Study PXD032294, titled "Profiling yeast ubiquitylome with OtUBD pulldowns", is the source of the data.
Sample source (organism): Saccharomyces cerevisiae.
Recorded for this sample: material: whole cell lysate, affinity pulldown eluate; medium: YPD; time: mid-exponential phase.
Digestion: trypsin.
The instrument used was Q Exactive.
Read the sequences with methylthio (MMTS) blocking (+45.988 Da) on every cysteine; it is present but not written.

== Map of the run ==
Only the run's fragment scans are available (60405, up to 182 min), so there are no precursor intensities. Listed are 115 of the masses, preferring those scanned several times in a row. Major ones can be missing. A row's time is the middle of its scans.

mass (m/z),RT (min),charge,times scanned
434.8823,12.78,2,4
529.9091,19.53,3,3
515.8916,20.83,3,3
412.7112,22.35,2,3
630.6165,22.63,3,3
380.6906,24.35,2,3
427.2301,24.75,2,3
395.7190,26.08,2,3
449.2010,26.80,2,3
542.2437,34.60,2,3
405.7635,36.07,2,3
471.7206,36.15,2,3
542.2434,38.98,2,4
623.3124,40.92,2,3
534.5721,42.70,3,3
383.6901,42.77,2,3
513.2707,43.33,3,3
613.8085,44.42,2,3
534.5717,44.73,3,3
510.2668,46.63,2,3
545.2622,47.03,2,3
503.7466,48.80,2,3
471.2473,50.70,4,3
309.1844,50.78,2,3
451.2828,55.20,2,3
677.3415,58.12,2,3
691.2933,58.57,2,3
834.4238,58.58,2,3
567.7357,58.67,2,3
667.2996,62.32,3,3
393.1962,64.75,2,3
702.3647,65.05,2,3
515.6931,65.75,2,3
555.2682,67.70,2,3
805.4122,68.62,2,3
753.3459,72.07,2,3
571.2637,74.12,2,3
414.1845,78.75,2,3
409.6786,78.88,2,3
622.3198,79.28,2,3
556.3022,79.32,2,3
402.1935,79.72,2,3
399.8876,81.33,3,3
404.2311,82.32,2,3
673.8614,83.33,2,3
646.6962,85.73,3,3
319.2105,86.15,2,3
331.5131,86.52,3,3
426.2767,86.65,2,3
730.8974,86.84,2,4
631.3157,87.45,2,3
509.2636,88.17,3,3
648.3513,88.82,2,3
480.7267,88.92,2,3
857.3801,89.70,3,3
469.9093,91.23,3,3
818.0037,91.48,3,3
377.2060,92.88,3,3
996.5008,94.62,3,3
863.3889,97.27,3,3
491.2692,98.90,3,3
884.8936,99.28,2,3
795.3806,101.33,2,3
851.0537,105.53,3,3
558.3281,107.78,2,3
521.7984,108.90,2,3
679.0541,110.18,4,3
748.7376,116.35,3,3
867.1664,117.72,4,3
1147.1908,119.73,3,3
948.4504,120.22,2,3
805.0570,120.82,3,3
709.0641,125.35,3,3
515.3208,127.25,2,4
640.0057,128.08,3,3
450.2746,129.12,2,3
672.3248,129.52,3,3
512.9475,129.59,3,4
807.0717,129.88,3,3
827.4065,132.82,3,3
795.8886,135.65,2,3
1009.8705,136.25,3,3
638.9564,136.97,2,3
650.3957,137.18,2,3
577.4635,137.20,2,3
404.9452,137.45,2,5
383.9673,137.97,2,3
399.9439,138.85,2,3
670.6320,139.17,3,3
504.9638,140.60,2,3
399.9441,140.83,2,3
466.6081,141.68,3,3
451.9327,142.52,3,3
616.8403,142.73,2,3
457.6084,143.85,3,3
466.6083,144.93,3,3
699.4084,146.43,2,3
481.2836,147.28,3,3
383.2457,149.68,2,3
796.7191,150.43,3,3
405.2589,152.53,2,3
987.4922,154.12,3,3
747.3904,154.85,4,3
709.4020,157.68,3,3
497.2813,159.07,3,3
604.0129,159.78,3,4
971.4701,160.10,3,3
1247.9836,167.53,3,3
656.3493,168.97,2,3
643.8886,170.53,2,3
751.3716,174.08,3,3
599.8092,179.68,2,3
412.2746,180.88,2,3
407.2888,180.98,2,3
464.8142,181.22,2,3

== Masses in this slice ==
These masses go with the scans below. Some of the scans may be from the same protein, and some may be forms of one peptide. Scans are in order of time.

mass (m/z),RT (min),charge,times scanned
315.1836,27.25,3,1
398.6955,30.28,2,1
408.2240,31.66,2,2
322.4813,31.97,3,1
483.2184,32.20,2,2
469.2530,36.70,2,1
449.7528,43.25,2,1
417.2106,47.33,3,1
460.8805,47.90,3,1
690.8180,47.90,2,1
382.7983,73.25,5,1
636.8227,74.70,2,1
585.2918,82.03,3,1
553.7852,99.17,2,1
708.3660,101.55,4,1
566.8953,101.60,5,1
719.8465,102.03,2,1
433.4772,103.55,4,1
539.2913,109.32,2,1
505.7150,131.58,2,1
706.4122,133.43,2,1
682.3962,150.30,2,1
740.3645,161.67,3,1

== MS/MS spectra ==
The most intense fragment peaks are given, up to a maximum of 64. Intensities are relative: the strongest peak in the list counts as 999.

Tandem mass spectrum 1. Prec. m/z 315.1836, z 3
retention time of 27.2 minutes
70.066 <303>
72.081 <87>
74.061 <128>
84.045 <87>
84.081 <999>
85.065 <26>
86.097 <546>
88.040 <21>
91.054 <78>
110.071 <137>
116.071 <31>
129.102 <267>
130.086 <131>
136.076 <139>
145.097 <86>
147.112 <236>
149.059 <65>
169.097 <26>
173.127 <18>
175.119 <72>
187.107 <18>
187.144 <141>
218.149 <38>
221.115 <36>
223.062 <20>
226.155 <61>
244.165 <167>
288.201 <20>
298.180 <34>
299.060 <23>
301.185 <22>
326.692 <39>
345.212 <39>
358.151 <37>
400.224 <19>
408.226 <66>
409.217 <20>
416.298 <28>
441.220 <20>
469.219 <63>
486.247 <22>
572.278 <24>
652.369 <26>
Ion assignments:
  147.112 y1
  74.061 y1^2
  244.165 y2
  345.212 y3
  298.180 y5^2
  652.369 y6
  326.692 y6^2
  408.226 y7^2
  486.247 b4
  129.102 y1-H2O
  130.086 y1-NH3
  226.155 y2-H2O
  469.219 b4-NH3
  358.151 internal YGH
  409.217 internal GHLT
  70.066 immonium P
  84.081 immonium K-NH3
  86.097 immonium L/I
  110.071 immonium H
  136.076 immonium Y
Call: KYGHLTPK (prob. 99%)
From: CTP-dependent diacylglycerol kinase 1 (DGK1, Q12382)

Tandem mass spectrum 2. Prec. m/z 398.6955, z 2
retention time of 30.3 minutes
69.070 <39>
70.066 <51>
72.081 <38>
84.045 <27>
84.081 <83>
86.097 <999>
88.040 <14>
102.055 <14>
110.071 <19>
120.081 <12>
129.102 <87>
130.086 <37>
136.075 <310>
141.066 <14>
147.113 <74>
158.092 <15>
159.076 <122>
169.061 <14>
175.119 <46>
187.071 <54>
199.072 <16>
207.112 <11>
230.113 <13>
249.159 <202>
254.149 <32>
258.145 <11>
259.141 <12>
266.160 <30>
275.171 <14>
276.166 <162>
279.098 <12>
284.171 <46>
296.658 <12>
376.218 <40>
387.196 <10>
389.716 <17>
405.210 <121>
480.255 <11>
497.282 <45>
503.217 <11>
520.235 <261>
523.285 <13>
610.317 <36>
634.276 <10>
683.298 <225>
Ion assignments:
  147.113 y1
  275.171 y2
  376.218 y3
  523.285 y4
  610.317 y5
  187.071 b2
  129.102 y1-H2O
  130.086 y1-NH3
  258.145 y2-NH3
  296.658 y5-H2O^2
  169.061 b2-H2O
  88.040 a1
  159.076 a2
  84.045 immonium Q-NH3
  84.081 immonium K-NH3
  120.081 immonium F
Call: DASFTQK (prob. 90%)
From: 5-oxoprolinase (OXP1, P28273)

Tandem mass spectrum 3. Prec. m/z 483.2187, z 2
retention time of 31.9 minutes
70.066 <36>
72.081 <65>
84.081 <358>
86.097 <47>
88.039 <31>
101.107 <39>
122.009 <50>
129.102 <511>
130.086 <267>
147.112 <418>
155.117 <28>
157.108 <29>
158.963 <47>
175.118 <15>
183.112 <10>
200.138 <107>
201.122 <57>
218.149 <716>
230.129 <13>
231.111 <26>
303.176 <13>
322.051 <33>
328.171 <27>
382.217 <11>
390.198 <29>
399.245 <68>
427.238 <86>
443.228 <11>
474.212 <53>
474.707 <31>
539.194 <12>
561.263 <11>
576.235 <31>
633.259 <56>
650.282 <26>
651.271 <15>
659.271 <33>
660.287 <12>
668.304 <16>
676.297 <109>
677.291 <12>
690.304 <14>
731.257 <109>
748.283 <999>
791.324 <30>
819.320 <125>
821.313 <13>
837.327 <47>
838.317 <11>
Ion assignments:
  147.112 y1
  218.149 y2
  390.198 y4
  539.194 y5
  328.171 b3
  427.238 b4
  576.235 b5
  633.259 b6
  748.283 b7
  819.320 b8
  129.102 y1-H2O
  130.086 y1-NH3
  200.138 y2-H2O
  201.122 y2-NH3
  731.257 b7-NH3
  399.245 a4
  791.324 a8
  474.212 parent-H2O^2
  474.707 parent-NH3^2
  322.051 internal CGD
  72.081 immonium V
  84.081 immonium K-NH3
  88.039 immonium D
  101.107 immonium K
Call: RGNVCGDAK (prob. 99%)
From: Elongation factor 1-alpha (TEF1, P02994)

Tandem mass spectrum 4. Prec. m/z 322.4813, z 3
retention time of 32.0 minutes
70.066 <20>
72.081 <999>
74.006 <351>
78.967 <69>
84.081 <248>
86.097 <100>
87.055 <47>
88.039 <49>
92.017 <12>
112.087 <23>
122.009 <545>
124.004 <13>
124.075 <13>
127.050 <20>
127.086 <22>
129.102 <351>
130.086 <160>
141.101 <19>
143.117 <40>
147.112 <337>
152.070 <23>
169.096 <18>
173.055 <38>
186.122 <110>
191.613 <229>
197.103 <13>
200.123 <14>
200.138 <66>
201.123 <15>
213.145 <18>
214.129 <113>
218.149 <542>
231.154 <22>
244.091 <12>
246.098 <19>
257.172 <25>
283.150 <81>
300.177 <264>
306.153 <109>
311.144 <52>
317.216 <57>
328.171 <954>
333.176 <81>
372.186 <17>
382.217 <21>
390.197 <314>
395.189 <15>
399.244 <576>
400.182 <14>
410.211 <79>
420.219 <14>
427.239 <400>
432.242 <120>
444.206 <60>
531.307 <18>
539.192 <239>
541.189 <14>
Same neutral mass as scan 3, at another charge and at about the same time. Recurring here: that scan's b3, b4, y1, y2, y4 and y5.
Ion assignments:
  147.112 y1
  218.149 y2
  333.176 y3
  390.197 y4
  539.192 y5
  214.129 b2
  328.171 b3
  427.239 b4
  129.102 y1-H2O
  130.086 y1-NH3
  200.138 y2-H2O
  201.123 y2-NH3
  372.186 y4-H2O
  197.103 b2-NH3
  311.144 b3-NH3
  410.211 b4-NH3
  300.177 a3
  399.244 a4
  173.055 internal GD
  244.091 internal GDA
  72.081 immonium V
  84.081 immonium K-NH3
  87.055 immonium N
  88.039 immonium D
  112.087 immonium R-NH3
Call: RGNVCGDAK (prob. 99%)
From: Elongation factor 1-alpha (TEF1, P02994)

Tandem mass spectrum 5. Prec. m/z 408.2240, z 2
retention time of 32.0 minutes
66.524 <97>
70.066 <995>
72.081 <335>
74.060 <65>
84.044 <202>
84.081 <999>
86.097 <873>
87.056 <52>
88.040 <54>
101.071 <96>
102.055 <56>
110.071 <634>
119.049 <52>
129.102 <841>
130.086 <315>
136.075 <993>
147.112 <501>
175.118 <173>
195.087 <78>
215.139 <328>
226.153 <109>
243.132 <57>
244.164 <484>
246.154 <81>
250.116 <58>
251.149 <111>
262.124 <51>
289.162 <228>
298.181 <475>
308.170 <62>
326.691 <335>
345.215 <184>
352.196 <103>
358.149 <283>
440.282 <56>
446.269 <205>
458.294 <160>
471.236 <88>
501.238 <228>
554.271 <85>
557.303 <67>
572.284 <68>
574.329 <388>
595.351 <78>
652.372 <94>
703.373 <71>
Against scan 1, this peptide measures about 128.10 Da lighter. The peaks in common include scan 1's y1, y2, y3, y5^2, y6 and y6^2. Moved by the same mass: that scan's b4 to 358.149 (b3 here).
Ion assignments:
  147.112 y1
  244.164 y2
  345.215 y3
  458.294 y4
  595.351 y5
  298.181 y5^2
  652.372 y6
  326.691 y6^2
  358.149 b3
  471.236 b4
  572.284 b5
  129.102 y1-H2O
  130.086 y1-NH3
  226.153 y2-H2O
  440.282 y4-H2O
  554.271 b5-H2O
  195.087 internal GH
  215.139 internal LT
  251.149 internal HL
  308.170 internal GHL
  352.196 internal HLT
  70.066 immonium P
  74.060 immonium T
  84.081 immonium K-NH3
  86.097 immonium L/I
  110.071 immonium H
  136.075 immonium Y
Call: YGHLTPK (prob. 99%)
From: CTP-dependent diacylglycerol kinase 1 (DGK1, Q12382)

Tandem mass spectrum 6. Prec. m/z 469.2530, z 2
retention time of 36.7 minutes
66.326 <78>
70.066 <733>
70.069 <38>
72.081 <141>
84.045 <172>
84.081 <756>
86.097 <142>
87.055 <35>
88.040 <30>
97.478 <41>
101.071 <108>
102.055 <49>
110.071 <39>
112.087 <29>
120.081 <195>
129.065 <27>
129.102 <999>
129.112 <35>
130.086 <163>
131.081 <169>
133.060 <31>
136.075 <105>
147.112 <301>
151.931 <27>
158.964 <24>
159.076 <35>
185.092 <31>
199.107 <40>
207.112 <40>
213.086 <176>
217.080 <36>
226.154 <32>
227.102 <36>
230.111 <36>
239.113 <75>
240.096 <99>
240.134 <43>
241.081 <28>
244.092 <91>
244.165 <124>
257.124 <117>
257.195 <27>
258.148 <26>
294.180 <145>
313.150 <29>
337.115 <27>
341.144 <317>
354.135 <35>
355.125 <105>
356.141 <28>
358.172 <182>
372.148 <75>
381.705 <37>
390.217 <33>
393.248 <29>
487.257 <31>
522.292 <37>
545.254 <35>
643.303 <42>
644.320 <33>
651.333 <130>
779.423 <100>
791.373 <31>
Ion assignments:
  147.112 y1
  294.180 y2
  393.248 y3
  522.292 y4
  651.333 y5
  779.423 y6
  390.217 y6^2
  159.076 b2
  545.254 b5
  644.320 b6
  129.102 y1-H2O
  130.086 y1-NH3
  381.705 y6-NH3^2
  131.081 a2
  72.081 immonium V
  84.045 immonium E-H2O
  84.081 immonium K-NH3
  102.055 immonium E
  120.081 immonium F
Call: SAKEEVFK (prob. 99%)
From: Nucleolar complex protein 2 (NOC2, P39744)

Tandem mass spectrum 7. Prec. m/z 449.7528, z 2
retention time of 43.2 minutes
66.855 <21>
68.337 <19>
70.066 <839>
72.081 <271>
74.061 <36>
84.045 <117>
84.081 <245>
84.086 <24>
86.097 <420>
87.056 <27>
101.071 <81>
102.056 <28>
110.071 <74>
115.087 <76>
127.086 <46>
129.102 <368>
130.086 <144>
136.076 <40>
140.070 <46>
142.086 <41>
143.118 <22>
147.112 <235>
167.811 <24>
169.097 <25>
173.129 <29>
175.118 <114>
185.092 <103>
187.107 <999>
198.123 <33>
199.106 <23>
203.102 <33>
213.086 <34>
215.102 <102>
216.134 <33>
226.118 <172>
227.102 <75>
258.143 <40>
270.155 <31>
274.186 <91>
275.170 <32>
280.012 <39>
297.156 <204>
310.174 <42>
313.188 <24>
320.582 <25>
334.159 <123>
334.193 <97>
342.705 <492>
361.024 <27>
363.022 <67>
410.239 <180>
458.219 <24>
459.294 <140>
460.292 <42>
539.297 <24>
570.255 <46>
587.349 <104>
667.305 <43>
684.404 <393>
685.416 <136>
Ion assignments:
  147.112 y1
  275.170 y2
  459.294 y4
  587.349 y5
  684.404 y6
  342.705 y6^2
  215.102 b2
  129.102 y1-H2O
  130.086 y1-NH3
  258.143 y2-NH3
  334.193 y6-NH3^2
  187.107 a2
  198.123 internal PQ-CO
  226.118 internal PQ
  297.156 internal PQA
  313.188 internal QAI
  410.239 internal PQAI
  70.066 immonium P
  72.081 immonium V
  84.045 immonium Q-NH3
  84.081 immonium K-NH3
  86.097 immonium L/I
  101.071 immonium Q
Call: DVPQAIQK (prob. 98%)
From: Nucleolar complex protein 2 (NOC2, P39744)

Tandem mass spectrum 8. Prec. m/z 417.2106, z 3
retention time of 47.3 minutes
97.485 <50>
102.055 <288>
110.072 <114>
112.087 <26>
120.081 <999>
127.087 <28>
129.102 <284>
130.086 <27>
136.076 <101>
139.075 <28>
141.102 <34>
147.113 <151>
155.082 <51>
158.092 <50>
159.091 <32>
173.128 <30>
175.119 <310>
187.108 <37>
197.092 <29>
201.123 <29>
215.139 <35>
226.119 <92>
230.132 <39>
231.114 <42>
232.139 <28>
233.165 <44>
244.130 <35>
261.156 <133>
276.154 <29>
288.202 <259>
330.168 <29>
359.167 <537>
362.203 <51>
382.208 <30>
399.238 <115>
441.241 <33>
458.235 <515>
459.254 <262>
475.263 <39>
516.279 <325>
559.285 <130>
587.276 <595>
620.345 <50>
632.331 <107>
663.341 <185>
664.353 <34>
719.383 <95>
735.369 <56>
Ion assignments:
  147.113 y1
  261.156 y2
  362.203 y3
  459.254 y4
  230.132 y4^2
  516.279 y5
  663.341 y6
  359.167 b3
  458.235 b4
  587.276 b5
  129.102 y1-H2O
  130.086 y1-NH3
  244.130 y2-NH3
  441.241 y4-H2O
  559.285 a5
  127.087 internal GP-CO
  155.082 internal GP
  102.055 immonium E
  112.087 immonium R-NH3
  120.081 immonium F
Call: RSDVEFGPTNK (prob. 99%)
From: Nucleolar complex protein 2 (NOC2, P39744)

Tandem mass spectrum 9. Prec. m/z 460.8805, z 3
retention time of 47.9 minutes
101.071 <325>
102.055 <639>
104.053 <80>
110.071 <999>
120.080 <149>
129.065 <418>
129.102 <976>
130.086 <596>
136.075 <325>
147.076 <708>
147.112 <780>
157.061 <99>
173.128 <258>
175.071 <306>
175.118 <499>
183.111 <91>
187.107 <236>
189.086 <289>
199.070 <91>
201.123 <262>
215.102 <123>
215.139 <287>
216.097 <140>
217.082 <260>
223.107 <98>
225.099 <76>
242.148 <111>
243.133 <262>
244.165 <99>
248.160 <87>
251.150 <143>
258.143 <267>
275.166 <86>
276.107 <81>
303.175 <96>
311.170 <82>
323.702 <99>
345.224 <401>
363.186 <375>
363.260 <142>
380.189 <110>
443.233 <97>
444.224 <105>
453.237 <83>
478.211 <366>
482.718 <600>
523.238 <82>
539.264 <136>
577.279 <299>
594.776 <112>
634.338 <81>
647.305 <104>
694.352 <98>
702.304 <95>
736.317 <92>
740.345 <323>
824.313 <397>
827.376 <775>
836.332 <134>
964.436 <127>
Ion assignments:
  147.112 y1
  363.186 y3
  478.211 y4
  577.279 y5
  740.345 y6
  827.376 y7
  964.436 y8
  482.718 y8^2
  539.264 y9^2
  647.305 y11^2
  175.071 b2
  129.102 y1-H2O
  130.086 y1-NH3
  258.143 y2-H2O
  594.776 y10-H2O^2
  157.061 b2-H2O
  147.076 a2
  187.107 internal VD-CO
  189.086 internal SE-CO
  199.070 internal SE-H2O
  215.102 internal VD
  215.139 internal EL-CO
  217.082 internal SE
  225.099 internal HS
  243.133 internal EL
  251.150 internal LH
  380.189 internal ELH
  102.055 immonium E
  110.071 immonium H
  136.075 immonium Y
Call: SSELHSYVDSEK (prob. 99%)
From: Lanosterol synthase ERG7 (ERG7, P38604)

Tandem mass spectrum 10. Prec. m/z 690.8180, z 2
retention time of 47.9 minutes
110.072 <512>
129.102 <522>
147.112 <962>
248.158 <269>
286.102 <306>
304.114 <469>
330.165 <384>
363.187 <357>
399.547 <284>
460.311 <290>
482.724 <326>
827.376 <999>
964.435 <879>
Same neutral mass as scan 9, in a different charge state and at about the same time. Shared peaks include that scan's y1, y3, y7, y8 and y8^2.
Ion assignments:
  147.112 y1
  363.187 y3
  827.376 y7
  964.435 y8
  482.724 y8^2
  304.114 b3
  129.102 y1-H2O
  286.102 b3-H2O
  330.165 internal SEL
  110.072 immonium H
Call: SSELHSYVDSEK (prob. 90%)
From: Lanosterol synthase ERG7 (ERG7, P38604)

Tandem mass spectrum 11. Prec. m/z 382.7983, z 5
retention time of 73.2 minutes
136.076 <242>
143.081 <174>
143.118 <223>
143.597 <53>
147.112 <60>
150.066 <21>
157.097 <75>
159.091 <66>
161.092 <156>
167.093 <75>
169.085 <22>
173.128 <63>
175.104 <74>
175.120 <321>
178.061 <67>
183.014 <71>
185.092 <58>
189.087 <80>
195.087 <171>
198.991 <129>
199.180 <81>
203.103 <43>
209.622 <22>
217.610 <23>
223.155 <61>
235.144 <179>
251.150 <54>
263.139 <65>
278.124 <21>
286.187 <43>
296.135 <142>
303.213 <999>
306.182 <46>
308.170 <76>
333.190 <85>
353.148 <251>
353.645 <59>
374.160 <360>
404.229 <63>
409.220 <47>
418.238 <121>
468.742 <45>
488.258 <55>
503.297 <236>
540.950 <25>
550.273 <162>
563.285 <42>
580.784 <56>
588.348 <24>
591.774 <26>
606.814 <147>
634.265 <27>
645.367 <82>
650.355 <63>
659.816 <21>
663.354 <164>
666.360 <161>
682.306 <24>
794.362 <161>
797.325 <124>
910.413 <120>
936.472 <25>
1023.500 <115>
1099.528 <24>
Ion assignments:
  175.120 y1
  303.213 y2
  418.238 y3
  209.622 y3^2
  588.348 y5
  645.367 y6
  794.362 y7
  936.472 y8
  468.742 y8^2
  1099.528 y9
  550.273 y9^2
  606.814 y10^2
  663.354 y11^2
  488.258 y12^3
  540.950 y14^3
  189.087 b2
  286.187 y2-NH3
  143.597 y2-NH3^2
  161.092 a2
  167.093 internal GH-CO
  185.092 internal TT-H2O
  195.087 internal GH
  203.103 internal TT
  223.155 internal HL-CO
  251.150 internal HL
  278.124 internal TGH-H2O
  296.135 internal TGH
  306.182 internal YK(+14.02)
  308.170 internal GHL
  409.220 internal TGHL
  136.076 immonium Y
Call: STTTGHLIYK(+14.02)CGGIDKR (prob. 90%)
From: Elongation factor 1-alpha (TEF1, P02994)

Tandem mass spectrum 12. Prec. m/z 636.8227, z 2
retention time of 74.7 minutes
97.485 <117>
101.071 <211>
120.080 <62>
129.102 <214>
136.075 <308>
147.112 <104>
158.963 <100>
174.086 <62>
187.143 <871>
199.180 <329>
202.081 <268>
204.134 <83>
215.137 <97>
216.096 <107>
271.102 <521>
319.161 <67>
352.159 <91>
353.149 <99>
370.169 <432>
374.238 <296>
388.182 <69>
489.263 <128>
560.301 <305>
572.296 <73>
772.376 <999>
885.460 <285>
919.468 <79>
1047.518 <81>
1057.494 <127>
Ion assignments:
  147.112 y1
  374.238 y4
  489.263 y5
  560.301 y6
  772.376 y8
  885.460 y9
  202.081 b2
  388.182 b4
  129.102 y1-H2O
  271.102 b3-H2O
  370.169 b4-H2O
  174.086 a2
Call: NSSVIPDAN(+0.98)GGLK (prob. 99%)
From: rDNA transcriptional regulator POL5 (POL5, P39985)

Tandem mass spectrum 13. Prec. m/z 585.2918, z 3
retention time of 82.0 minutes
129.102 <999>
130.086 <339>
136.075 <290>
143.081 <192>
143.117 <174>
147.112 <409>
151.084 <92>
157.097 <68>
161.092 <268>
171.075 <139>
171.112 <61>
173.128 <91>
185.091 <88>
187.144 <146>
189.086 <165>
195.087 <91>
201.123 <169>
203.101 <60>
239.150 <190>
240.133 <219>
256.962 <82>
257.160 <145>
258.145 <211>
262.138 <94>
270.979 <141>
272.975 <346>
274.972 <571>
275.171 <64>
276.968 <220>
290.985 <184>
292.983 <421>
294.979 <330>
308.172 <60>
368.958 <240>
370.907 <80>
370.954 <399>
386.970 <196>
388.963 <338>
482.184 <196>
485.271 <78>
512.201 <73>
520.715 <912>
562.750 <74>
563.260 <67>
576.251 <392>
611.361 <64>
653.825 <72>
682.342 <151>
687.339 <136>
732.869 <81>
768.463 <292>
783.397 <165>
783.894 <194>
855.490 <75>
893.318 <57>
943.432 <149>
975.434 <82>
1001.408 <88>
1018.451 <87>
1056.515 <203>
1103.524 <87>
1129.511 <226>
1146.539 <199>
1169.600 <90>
Relative to scan 11, the neutral mass is about 156.10 Da lighter. Recurring here: scan 11's b2. Moved by the same mass: scan 11's y2 to 147.112 (y1 here), y3 to 262.138 (y2 here), y9 to 943.432 (y8 here).
Ion assignments:
  147.112 y1
  262.138 y2
  943.432 y8
  1056.515 y9
  1169.600 y10
  682.342 y12^2
  732.869 y13^2
  783.397 y14^2
  189.086 b2
  129.102 y1-H2O
  130.086 y1-NH3
  171.075 b2-H2O
  161.092 a2
  308.172 internal GHL
  512.201 internal YK(+14.02)CG
  136.075 immonium Y
  783.894 y14^2 13C
Call: STTTGHLIYK(+14.02)CGGIDK (prob. 70%) / STTTGHLIYKCGGID(+14.02)K (prob. 5%)
The site of the modification is ambiguous.
From: Elongation factor 1-alpha (TEF1, P02994), if the peptide is right

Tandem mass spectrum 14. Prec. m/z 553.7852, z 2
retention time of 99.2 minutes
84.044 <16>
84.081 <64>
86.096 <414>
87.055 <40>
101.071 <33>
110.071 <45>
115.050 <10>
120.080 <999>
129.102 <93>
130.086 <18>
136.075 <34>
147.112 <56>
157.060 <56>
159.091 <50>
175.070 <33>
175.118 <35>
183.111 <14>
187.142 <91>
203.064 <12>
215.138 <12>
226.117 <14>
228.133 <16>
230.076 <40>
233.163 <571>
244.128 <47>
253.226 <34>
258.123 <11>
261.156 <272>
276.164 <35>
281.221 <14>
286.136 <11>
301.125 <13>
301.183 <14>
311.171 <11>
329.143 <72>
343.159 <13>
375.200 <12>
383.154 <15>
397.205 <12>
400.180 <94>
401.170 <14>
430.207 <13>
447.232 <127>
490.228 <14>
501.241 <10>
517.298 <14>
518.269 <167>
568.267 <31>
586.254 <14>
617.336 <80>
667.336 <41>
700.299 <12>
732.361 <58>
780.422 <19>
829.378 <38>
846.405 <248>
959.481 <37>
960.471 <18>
Ion assignments:
  147.112 y1
  447.232 y3
  518.269 y4
  617.336 y5
  732.361 y6
  959.481 y8
  261.156 b2
  375.200 b3
  490.228 b4
  846.405 b7
  129.102 y1-H2O
  130.086 y1-NH3
  244.128 y2-NH3
  430.207 y3-NH3
  501.241 y4-NH3
  829.378 b7-NH3
  233.163 a2
  228.133 internal LN
  230.076 internal ND
  258.123 internal AW
  286.136 internal DVA
  301.125 internal WN
  329.143 internal NDV
  343.159 internal LND
  400.180 internal NDVA
  84.081 immonium K-NH3
  86.096 immonium L/I
  87.055 immonium N
  120.080 immonium F
  159.091 immonium W
Call: FLNDVAWNK (prob. 99%)
From: Nucleolar complex protein 2 (NOC2, P39744)

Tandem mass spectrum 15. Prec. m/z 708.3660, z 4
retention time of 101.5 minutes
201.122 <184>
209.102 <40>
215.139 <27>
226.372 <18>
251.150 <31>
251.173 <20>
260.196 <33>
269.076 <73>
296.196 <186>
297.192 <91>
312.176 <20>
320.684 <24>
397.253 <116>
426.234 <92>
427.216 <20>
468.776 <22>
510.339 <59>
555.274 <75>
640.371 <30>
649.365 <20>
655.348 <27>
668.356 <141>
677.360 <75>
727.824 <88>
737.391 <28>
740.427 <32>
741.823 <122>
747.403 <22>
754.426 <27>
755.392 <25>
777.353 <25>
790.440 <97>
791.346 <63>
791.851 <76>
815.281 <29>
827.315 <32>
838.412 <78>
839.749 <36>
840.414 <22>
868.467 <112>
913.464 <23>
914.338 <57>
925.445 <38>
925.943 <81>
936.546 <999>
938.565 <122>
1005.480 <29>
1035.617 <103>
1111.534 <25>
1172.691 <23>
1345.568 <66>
Ion assignments:
  260.196 y2
  397.253 y3
  510.339 y4
  740.427 y6
  936.546 y8
  468.776 y8^2
  1035.617 y9
  737.391 y13^2
  838.412 y15^2
  925.445 y17^2
  839.749 y23^3
  201.122 b2
  868.467 b8
  296.196 b3-H2O
  209.102 internal AH
  215.139 internal TI
  251.150 internal IH
  297.192 internal PAK
  426.234 internal PAKE
  427.216 internal PVTE
  555.274 internal PAKEE
  668.356 internal PAKEEI
  677.360 internal PVTEIH
  925.943 y17^2 13C
Call: VTIPAKEEISSSDDDAHVPVTEIHLK (prob. 99%)
From: CTP-dependent diacylglycerol kinase 1 (DGK1, Q12382)

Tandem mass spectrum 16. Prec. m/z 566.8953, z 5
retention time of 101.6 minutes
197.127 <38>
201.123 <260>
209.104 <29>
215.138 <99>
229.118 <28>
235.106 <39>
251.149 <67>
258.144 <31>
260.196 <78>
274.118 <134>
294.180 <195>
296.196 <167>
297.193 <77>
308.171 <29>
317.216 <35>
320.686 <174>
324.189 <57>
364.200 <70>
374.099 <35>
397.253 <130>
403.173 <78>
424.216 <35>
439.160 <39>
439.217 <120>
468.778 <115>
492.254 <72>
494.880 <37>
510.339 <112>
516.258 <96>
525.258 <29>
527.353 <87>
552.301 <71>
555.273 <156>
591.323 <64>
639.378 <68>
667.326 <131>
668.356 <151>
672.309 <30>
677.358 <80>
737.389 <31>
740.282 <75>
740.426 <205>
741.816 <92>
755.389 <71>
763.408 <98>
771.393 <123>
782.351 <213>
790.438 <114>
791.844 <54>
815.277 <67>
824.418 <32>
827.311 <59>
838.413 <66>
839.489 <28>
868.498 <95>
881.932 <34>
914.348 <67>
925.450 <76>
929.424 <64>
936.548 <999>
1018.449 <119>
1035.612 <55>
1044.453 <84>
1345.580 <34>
Same neutral mass as scan 15, in a different charge state and at about the same time. Shared peaks include scan 15's y4, y6, y8, y8^2, y9, y13^2, y15^2 and y17^2.
Ion assignments:
  260.196 y2
  397.253 y3
  510.339 y4
  639.378 y5
  740.426 y6
  839.489 y7
  936.548 y8
  468.778 y8^2
  1035.612 y9
  737.389 y13^2
  838.413 y15^2
  881.932 y16^2
  925.450 y17^2
  201.123 b2
  296.196 b3-H2O
  297.193 internal PAK
  308.171 internal AHV
  555.273 internal PAKEE
  668.356 internal PAKEEI
  677.358 internal PVTEIH
Call: VTIPAKEEISSSDDDAHVPVTEIHLK (prob. 99%)
From: CTP-dependent diacylglycerol kinase 1 (DGK1, Q12382)

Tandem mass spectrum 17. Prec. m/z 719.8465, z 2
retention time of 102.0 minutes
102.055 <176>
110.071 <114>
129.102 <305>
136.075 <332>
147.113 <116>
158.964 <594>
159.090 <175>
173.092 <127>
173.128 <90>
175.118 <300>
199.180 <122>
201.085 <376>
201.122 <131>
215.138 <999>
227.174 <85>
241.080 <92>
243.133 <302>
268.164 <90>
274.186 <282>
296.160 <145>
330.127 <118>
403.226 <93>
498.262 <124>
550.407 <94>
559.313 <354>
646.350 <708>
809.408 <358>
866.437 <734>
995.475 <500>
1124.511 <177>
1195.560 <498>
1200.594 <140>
Ion assignments: nothing assigned
Call: no confident match

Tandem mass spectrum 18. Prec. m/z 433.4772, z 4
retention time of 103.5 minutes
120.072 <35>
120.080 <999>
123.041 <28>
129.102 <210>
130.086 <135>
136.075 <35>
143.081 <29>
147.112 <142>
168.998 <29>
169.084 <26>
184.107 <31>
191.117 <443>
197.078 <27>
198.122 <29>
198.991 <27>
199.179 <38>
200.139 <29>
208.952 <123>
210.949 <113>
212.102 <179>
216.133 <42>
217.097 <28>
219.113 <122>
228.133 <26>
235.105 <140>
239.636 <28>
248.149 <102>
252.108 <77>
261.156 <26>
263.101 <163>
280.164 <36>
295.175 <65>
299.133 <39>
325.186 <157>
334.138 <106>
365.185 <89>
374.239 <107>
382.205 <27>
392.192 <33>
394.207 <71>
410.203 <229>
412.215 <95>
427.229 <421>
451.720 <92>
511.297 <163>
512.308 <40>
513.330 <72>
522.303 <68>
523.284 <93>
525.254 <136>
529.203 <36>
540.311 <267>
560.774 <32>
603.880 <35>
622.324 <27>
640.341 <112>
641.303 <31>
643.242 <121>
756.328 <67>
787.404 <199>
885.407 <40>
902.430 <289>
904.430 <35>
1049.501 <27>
Ion assignments:
  147.112 y1
  374.239 y3
  511.297 y4
  640.341 y5
  787.404 y6
  394.207 y6^2
  902.430 y7
  451.720 y7^2
  1049.501 y8
  525.254 y8^2
  560.774 y9^2
  216.133 b2
  427.229 b4
  540.311 b5
  129.102 y1-H2O
  130.086 y1-NH3
  622.324 y5-H2O
  885.407 y7-NH3
  198.122 b2-H2O
  295.175 b3-H2O
  410.203 b4-NH3
  522.303 b5-H2O
  523.284 b5-NH3
  143.081 internal AA
  184.107 internal PN-CO
  191.117 internal AF-CO
  200.139 internal NL-CO
  212.102 internal PN
  219.113 internal AF
  228.133 internal NL
  235.105 internal FD-CO
  252.108 internal HN
  263.101 internal FD
  299.133 internal SPN
  325.186 internal PNL
  334.138 internal AFD
  412.215 internal SPNL
  529.203 internal DFEH
  120.080 immonium F
Call: KSPNLAAFDFEHNIK (prob. 99%)
From: Nucleolar complex protein 2 (NOC2, P39744)

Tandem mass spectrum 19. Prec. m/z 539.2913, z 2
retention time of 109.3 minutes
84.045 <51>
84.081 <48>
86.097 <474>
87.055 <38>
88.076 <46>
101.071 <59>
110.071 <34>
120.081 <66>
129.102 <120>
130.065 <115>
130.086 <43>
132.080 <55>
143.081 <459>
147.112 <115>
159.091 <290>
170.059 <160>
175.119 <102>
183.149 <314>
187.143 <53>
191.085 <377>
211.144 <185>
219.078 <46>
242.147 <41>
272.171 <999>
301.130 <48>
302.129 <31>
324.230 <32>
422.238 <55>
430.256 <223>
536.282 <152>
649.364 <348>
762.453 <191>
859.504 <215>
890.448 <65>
Ion assignments:
  147.112 y1
  422.238 y3
  536.282 y4
  649.364 y5
  762.453 y6
  859.504 y7
  430.256 y7^2
  219.078 b2
  129.102 y1-H2O
  130.086 y1-NH3
  191.085 a2
  183.149 internal PL-CO
  211.144 internal PL
  324.230 internal PLI
  84.045 immonium Q-NH3
  84.081 immonium K-NH3
  86.097 immonium L/I
  87.055 immonium N
  101.071 immonium Q
  120.081 immonium F
Call: SMPLINFQK (prob. 99%)
From: Nucleolar complex protein 2 (NOC2, P39744)

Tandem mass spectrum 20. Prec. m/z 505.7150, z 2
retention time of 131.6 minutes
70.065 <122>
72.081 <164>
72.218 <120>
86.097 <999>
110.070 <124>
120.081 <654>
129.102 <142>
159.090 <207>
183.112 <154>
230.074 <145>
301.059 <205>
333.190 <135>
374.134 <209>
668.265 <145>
Ion assignments:
  333.190 y2
  668.265 y4
  230.074 b2
  129.102 y1-H2O
  86.097 immonium L/I
  159.090 immonium W
Call: NDICWWK (prob. 95%)
From: Vacuolar amino acid transporter 7 (AVT7, P40501)

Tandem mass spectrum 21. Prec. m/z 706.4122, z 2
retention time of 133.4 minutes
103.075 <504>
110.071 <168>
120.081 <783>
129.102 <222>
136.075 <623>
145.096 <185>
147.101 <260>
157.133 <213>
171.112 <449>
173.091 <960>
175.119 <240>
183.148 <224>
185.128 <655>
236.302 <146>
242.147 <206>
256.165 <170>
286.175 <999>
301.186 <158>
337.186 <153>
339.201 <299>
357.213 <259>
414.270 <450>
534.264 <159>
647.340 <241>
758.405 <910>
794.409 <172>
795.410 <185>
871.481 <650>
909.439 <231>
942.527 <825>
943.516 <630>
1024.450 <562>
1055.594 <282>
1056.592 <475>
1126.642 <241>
Ion assignments:
  301.186 y3
  414.270 y4
  758.405 y7
  871.481 y8
  942.527 y9
  1126.642 y11
  173.091 b2
  286.175 b3
  357.213 b4
  129.102 y1-H2O
  339.201 b4-H2O
  145.096 a2
  157.133 internal AL-CO
  171.112 internal LG
  185.128 internal AL
  256.165 internal ALA
Call: TALALAISQELGPK (prob. 99%)
From: RuvB-like protein 1 (RVB1, Q03940)

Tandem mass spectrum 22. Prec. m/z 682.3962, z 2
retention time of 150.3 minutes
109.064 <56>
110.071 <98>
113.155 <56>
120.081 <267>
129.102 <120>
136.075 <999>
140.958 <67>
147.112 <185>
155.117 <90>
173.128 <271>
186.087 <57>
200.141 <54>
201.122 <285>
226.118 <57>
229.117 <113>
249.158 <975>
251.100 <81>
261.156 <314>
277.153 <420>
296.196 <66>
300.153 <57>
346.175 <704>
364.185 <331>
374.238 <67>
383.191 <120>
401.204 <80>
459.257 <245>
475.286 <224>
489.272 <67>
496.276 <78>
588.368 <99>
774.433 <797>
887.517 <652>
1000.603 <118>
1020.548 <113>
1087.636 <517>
Ion assignments:
  147.112 y1
  261.156 y2
  374.238 y3
  475.286 y4
  588.368 y5
  774.433 y7
  887.517 y8
  1000.603 y9
  1087.636 y10
  277.153 b2
  364.185 b3
  129.102 y1-H2O
  346.175 b3-H2O
  459.257 b4-H2O
  249.158 a2
  173.128 internal SI-CO
  201.122 internal SI
  251.100 internal YS
  300.153 internal LGE
  401.204 internal GELT
  136.075 immonium Y
Call: LYSILGELTINK (prob. 99%)
From: rDNA transcriptional regulator POL5 (POL5, P39985)

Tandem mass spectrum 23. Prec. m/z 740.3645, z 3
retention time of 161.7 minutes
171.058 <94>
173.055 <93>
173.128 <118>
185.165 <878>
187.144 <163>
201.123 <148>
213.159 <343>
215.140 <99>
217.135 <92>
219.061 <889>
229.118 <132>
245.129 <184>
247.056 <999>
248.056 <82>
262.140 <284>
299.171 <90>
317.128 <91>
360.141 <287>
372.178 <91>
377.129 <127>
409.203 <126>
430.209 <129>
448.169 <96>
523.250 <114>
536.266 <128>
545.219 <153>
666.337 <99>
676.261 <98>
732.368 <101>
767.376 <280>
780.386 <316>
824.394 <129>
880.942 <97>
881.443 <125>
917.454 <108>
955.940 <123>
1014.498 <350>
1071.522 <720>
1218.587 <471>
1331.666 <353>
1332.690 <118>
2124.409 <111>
Ion assignments:
  262.140 y2
  409.203 y3
  523.250 y4
  780.386 y7
  917.454 y8
  1014.498 y9
  1071.522 y10
  536.266 y10^2
  1218.587 y11
  1331.666 y12
  666.337 y12^2
  767.376 y14^2
  824.394 y15^2
  880.942 y16^2
  213.159 b2
  185.165 a2
  173.128 internal SI-CO
  201.123 internal SI
  217.135 internal ML-CO
  219.061 internal PC-CO
  245.129 internal ML
  247.056 internal PC
  299.171 internal LNA
  317.128 internal NAM
  360.141 internal PCL
  377.129 internal CLN
  430.209 internal LNAM
  448.169 internal CLNA
  545.219 internal PCLNA
  676.261 internal PCLNAM
  881.443 y16^2 13C
Call: LVPCLNAMLFGPHGSINFDK (prob. 99%)
From: rDNA transcriptional regulator POL5 (POL5, P39985)

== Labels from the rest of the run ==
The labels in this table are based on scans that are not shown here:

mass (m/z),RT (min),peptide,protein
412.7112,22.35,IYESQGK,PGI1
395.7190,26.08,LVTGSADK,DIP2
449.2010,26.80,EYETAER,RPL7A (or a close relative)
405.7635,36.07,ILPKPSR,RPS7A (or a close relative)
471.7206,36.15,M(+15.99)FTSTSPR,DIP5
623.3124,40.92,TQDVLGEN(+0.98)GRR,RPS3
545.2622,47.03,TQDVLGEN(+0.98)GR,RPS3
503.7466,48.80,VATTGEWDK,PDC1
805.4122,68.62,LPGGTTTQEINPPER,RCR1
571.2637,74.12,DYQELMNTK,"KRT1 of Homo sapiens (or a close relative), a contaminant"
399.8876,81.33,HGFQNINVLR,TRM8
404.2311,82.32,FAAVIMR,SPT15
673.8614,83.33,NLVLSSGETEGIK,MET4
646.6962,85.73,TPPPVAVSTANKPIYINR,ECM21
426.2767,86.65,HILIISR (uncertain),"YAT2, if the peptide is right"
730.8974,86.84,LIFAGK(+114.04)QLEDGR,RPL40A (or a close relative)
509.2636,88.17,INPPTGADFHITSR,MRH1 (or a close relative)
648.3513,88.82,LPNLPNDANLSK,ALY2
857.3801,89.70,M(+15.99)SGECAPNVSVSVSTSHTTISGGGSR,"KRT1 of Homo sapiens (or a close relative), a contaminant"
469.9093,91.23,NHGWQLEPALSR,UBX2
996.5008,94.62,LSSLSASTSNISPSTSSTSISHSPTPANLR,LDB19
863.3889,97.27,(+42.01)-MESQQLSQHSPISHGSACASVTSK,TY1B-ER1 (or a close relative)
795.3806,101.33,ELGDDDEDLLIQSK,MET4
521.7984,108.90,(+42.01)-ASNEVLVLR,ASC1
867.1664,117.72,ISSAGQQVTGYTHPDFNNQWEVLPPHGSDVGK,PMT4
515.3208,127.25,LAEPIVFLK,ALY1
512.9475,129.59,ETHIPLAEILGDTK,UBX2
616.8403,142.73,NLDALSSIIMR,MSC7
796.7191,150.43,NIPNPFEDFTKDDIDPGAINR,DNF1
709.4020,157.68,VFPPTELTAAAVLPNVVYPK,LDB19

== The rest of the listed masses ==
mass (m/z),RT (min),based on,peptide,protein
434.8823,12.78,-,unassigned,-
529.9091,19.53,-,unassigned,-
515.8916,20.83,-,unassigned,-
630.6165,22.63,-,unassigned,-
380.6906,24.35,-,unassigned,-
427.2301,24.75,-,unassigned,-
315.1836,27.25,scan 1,KYGHLTPK,DGK1
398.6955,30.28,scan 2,DASFTQK,OXP1
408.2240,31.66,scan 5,YGHLTPK,DGK1
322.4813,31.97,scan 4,RGNVCGDAK,TEF1
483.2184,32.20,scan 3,RGNVCGDAK,TEF1
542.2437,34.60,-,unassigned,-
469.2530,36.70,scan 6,SAKEEVFK,NOC2
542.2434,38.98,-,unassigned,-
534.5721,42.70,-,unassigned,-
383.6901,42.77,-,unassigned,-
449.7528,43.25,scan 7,DVPQAIQK,NOC2
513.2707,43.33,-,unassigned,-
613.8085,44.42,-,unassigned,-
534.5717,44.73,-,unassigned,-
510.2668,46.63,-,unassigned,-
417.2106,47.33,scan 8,RSDVEFGPTNK,NOC2
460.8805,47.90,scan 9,SSELHSYVDSEK,ERG7
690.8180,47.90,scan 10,SSELHSYVDSEK,ERG7
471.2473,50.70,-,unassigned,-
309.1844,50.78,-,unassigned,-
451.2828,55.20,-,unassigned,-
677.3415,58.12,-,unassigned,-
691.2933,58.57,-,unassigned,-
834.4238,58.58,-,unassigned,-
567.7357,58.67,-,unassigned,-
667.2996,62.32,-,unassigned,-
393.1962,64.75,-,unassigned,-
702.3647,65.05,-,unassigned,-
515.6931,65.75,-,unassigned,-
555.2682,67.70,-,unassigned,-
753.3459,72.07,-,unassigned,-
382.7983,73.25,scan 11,STTTGHLIYK(+14.02)CGGIDKR,TEF1
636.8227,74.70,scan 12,NSSVIPDAN(+0.98)GGLK,POL5
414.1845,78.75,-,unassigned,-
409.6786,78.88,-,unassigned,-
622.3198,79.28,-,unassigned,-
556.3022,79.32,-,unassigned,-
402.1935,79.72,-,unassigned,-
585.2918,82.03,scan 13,STTTGHLIYK(+14.02)CGGIDK (uncertain),"TEF1, if the peptide is right"
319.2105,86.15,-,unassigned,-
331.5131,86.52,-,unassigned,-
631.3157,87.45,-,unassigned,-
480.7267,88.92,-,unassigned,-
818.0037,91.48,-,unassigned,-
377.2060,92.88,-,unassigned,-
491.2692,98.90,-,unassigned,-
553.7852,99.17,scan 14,FLNDVAWNK,NOC2
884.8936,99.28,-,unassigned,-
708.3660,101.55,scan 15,VTIPAKEEISSSDDDAHVPVTEIHLK,DGK1
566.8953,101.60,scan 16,VTIPAKEEISSSDDDAHVPVTEIHLK,DGK1
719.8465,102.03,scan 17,unassigned,-
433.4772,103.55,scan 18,KSPNLAAFDFEHNIK,NOC2
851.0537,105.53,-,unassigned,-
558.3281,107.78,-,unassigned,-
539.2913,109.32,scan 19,SMPLINFQK,NOC2
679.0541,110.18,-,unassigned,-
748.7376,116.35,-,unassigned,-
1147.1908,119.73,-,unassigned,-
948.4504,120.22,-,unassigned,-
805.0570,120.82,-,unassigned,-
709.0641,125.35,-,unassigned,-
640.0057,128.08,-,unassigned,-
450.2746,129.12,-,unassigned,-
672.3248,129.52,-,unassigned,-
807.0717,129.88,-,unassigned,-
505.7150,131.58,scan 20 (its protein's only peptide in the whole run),NDICWWK,AVT7 (rests on one peptide)
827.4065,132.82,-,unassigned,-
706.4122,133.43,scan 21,TALALAISQELGPK,RVB1
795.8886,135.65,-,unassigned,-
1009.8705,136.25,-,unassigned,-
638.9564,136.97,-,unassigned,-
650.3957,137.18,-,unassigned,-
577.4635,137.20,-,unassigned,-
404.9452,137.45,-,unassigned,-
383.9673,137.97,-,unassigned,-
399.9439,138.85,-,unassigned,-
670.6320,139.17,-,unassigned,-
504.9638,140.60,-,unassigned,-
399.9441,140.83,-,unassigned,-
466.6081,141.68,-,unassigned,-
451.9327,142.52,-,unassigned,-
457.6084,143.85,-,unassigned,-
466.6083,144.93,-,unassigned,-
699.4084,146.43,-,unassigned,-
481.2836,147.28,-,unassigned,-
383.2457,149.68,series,"probably an ethoxylated polymer, one of a series with steps of C2H4O",-
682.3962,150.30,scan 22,LYSILGELTINK,POL5
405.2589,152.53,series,"probably an ethoxylated polymer, one of a series with steps of C2H4O",-
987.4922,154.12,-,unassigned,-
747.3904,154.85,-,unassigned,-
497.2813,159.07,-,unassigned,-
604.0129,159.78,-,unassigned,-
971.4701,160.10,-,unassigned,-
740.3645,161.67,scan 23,LVPCLNAMLFGPHGSINFDK,POL5
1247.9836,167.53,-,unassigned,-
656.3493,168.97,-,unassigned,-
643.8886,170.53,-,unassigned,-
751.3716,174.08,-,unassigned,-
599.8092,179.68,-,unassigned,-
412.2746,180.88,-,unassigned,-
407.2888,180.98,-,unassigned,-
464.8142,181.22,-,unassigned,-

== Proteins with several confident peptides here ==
- Scans 1, 5, 15 and 16: 3 peptides of CTP-dependent diacylglycerol kinase 1 (DGK1, Q12382). These scans cover residues 35-60 and 186-193 of its 290 residues.
- Scans 3, 4 and 11: 2 peptides of Elongation factor 1-alpha (TEF1, P02994). These scans cover residues 21-37 and 320-328 of its 458 residues. Scan 13 may belong here too.
- Scans 6, 7, 8, 14, 18 and 19: 6 peptides of Nucleolar complex protein 2 (NOC2, P39744). These scans cover residues 60-67, 241-248, 376-384, 534-548, 629-639 and 645-653 of its 710 residues.
- Scans 12, 22 and 23: 3 peptides of rDNA transcriptional regulator POL5 (POL5, P39985). These scans cover residues 262-274, 415-434 and 533-544 of its 1022 residues.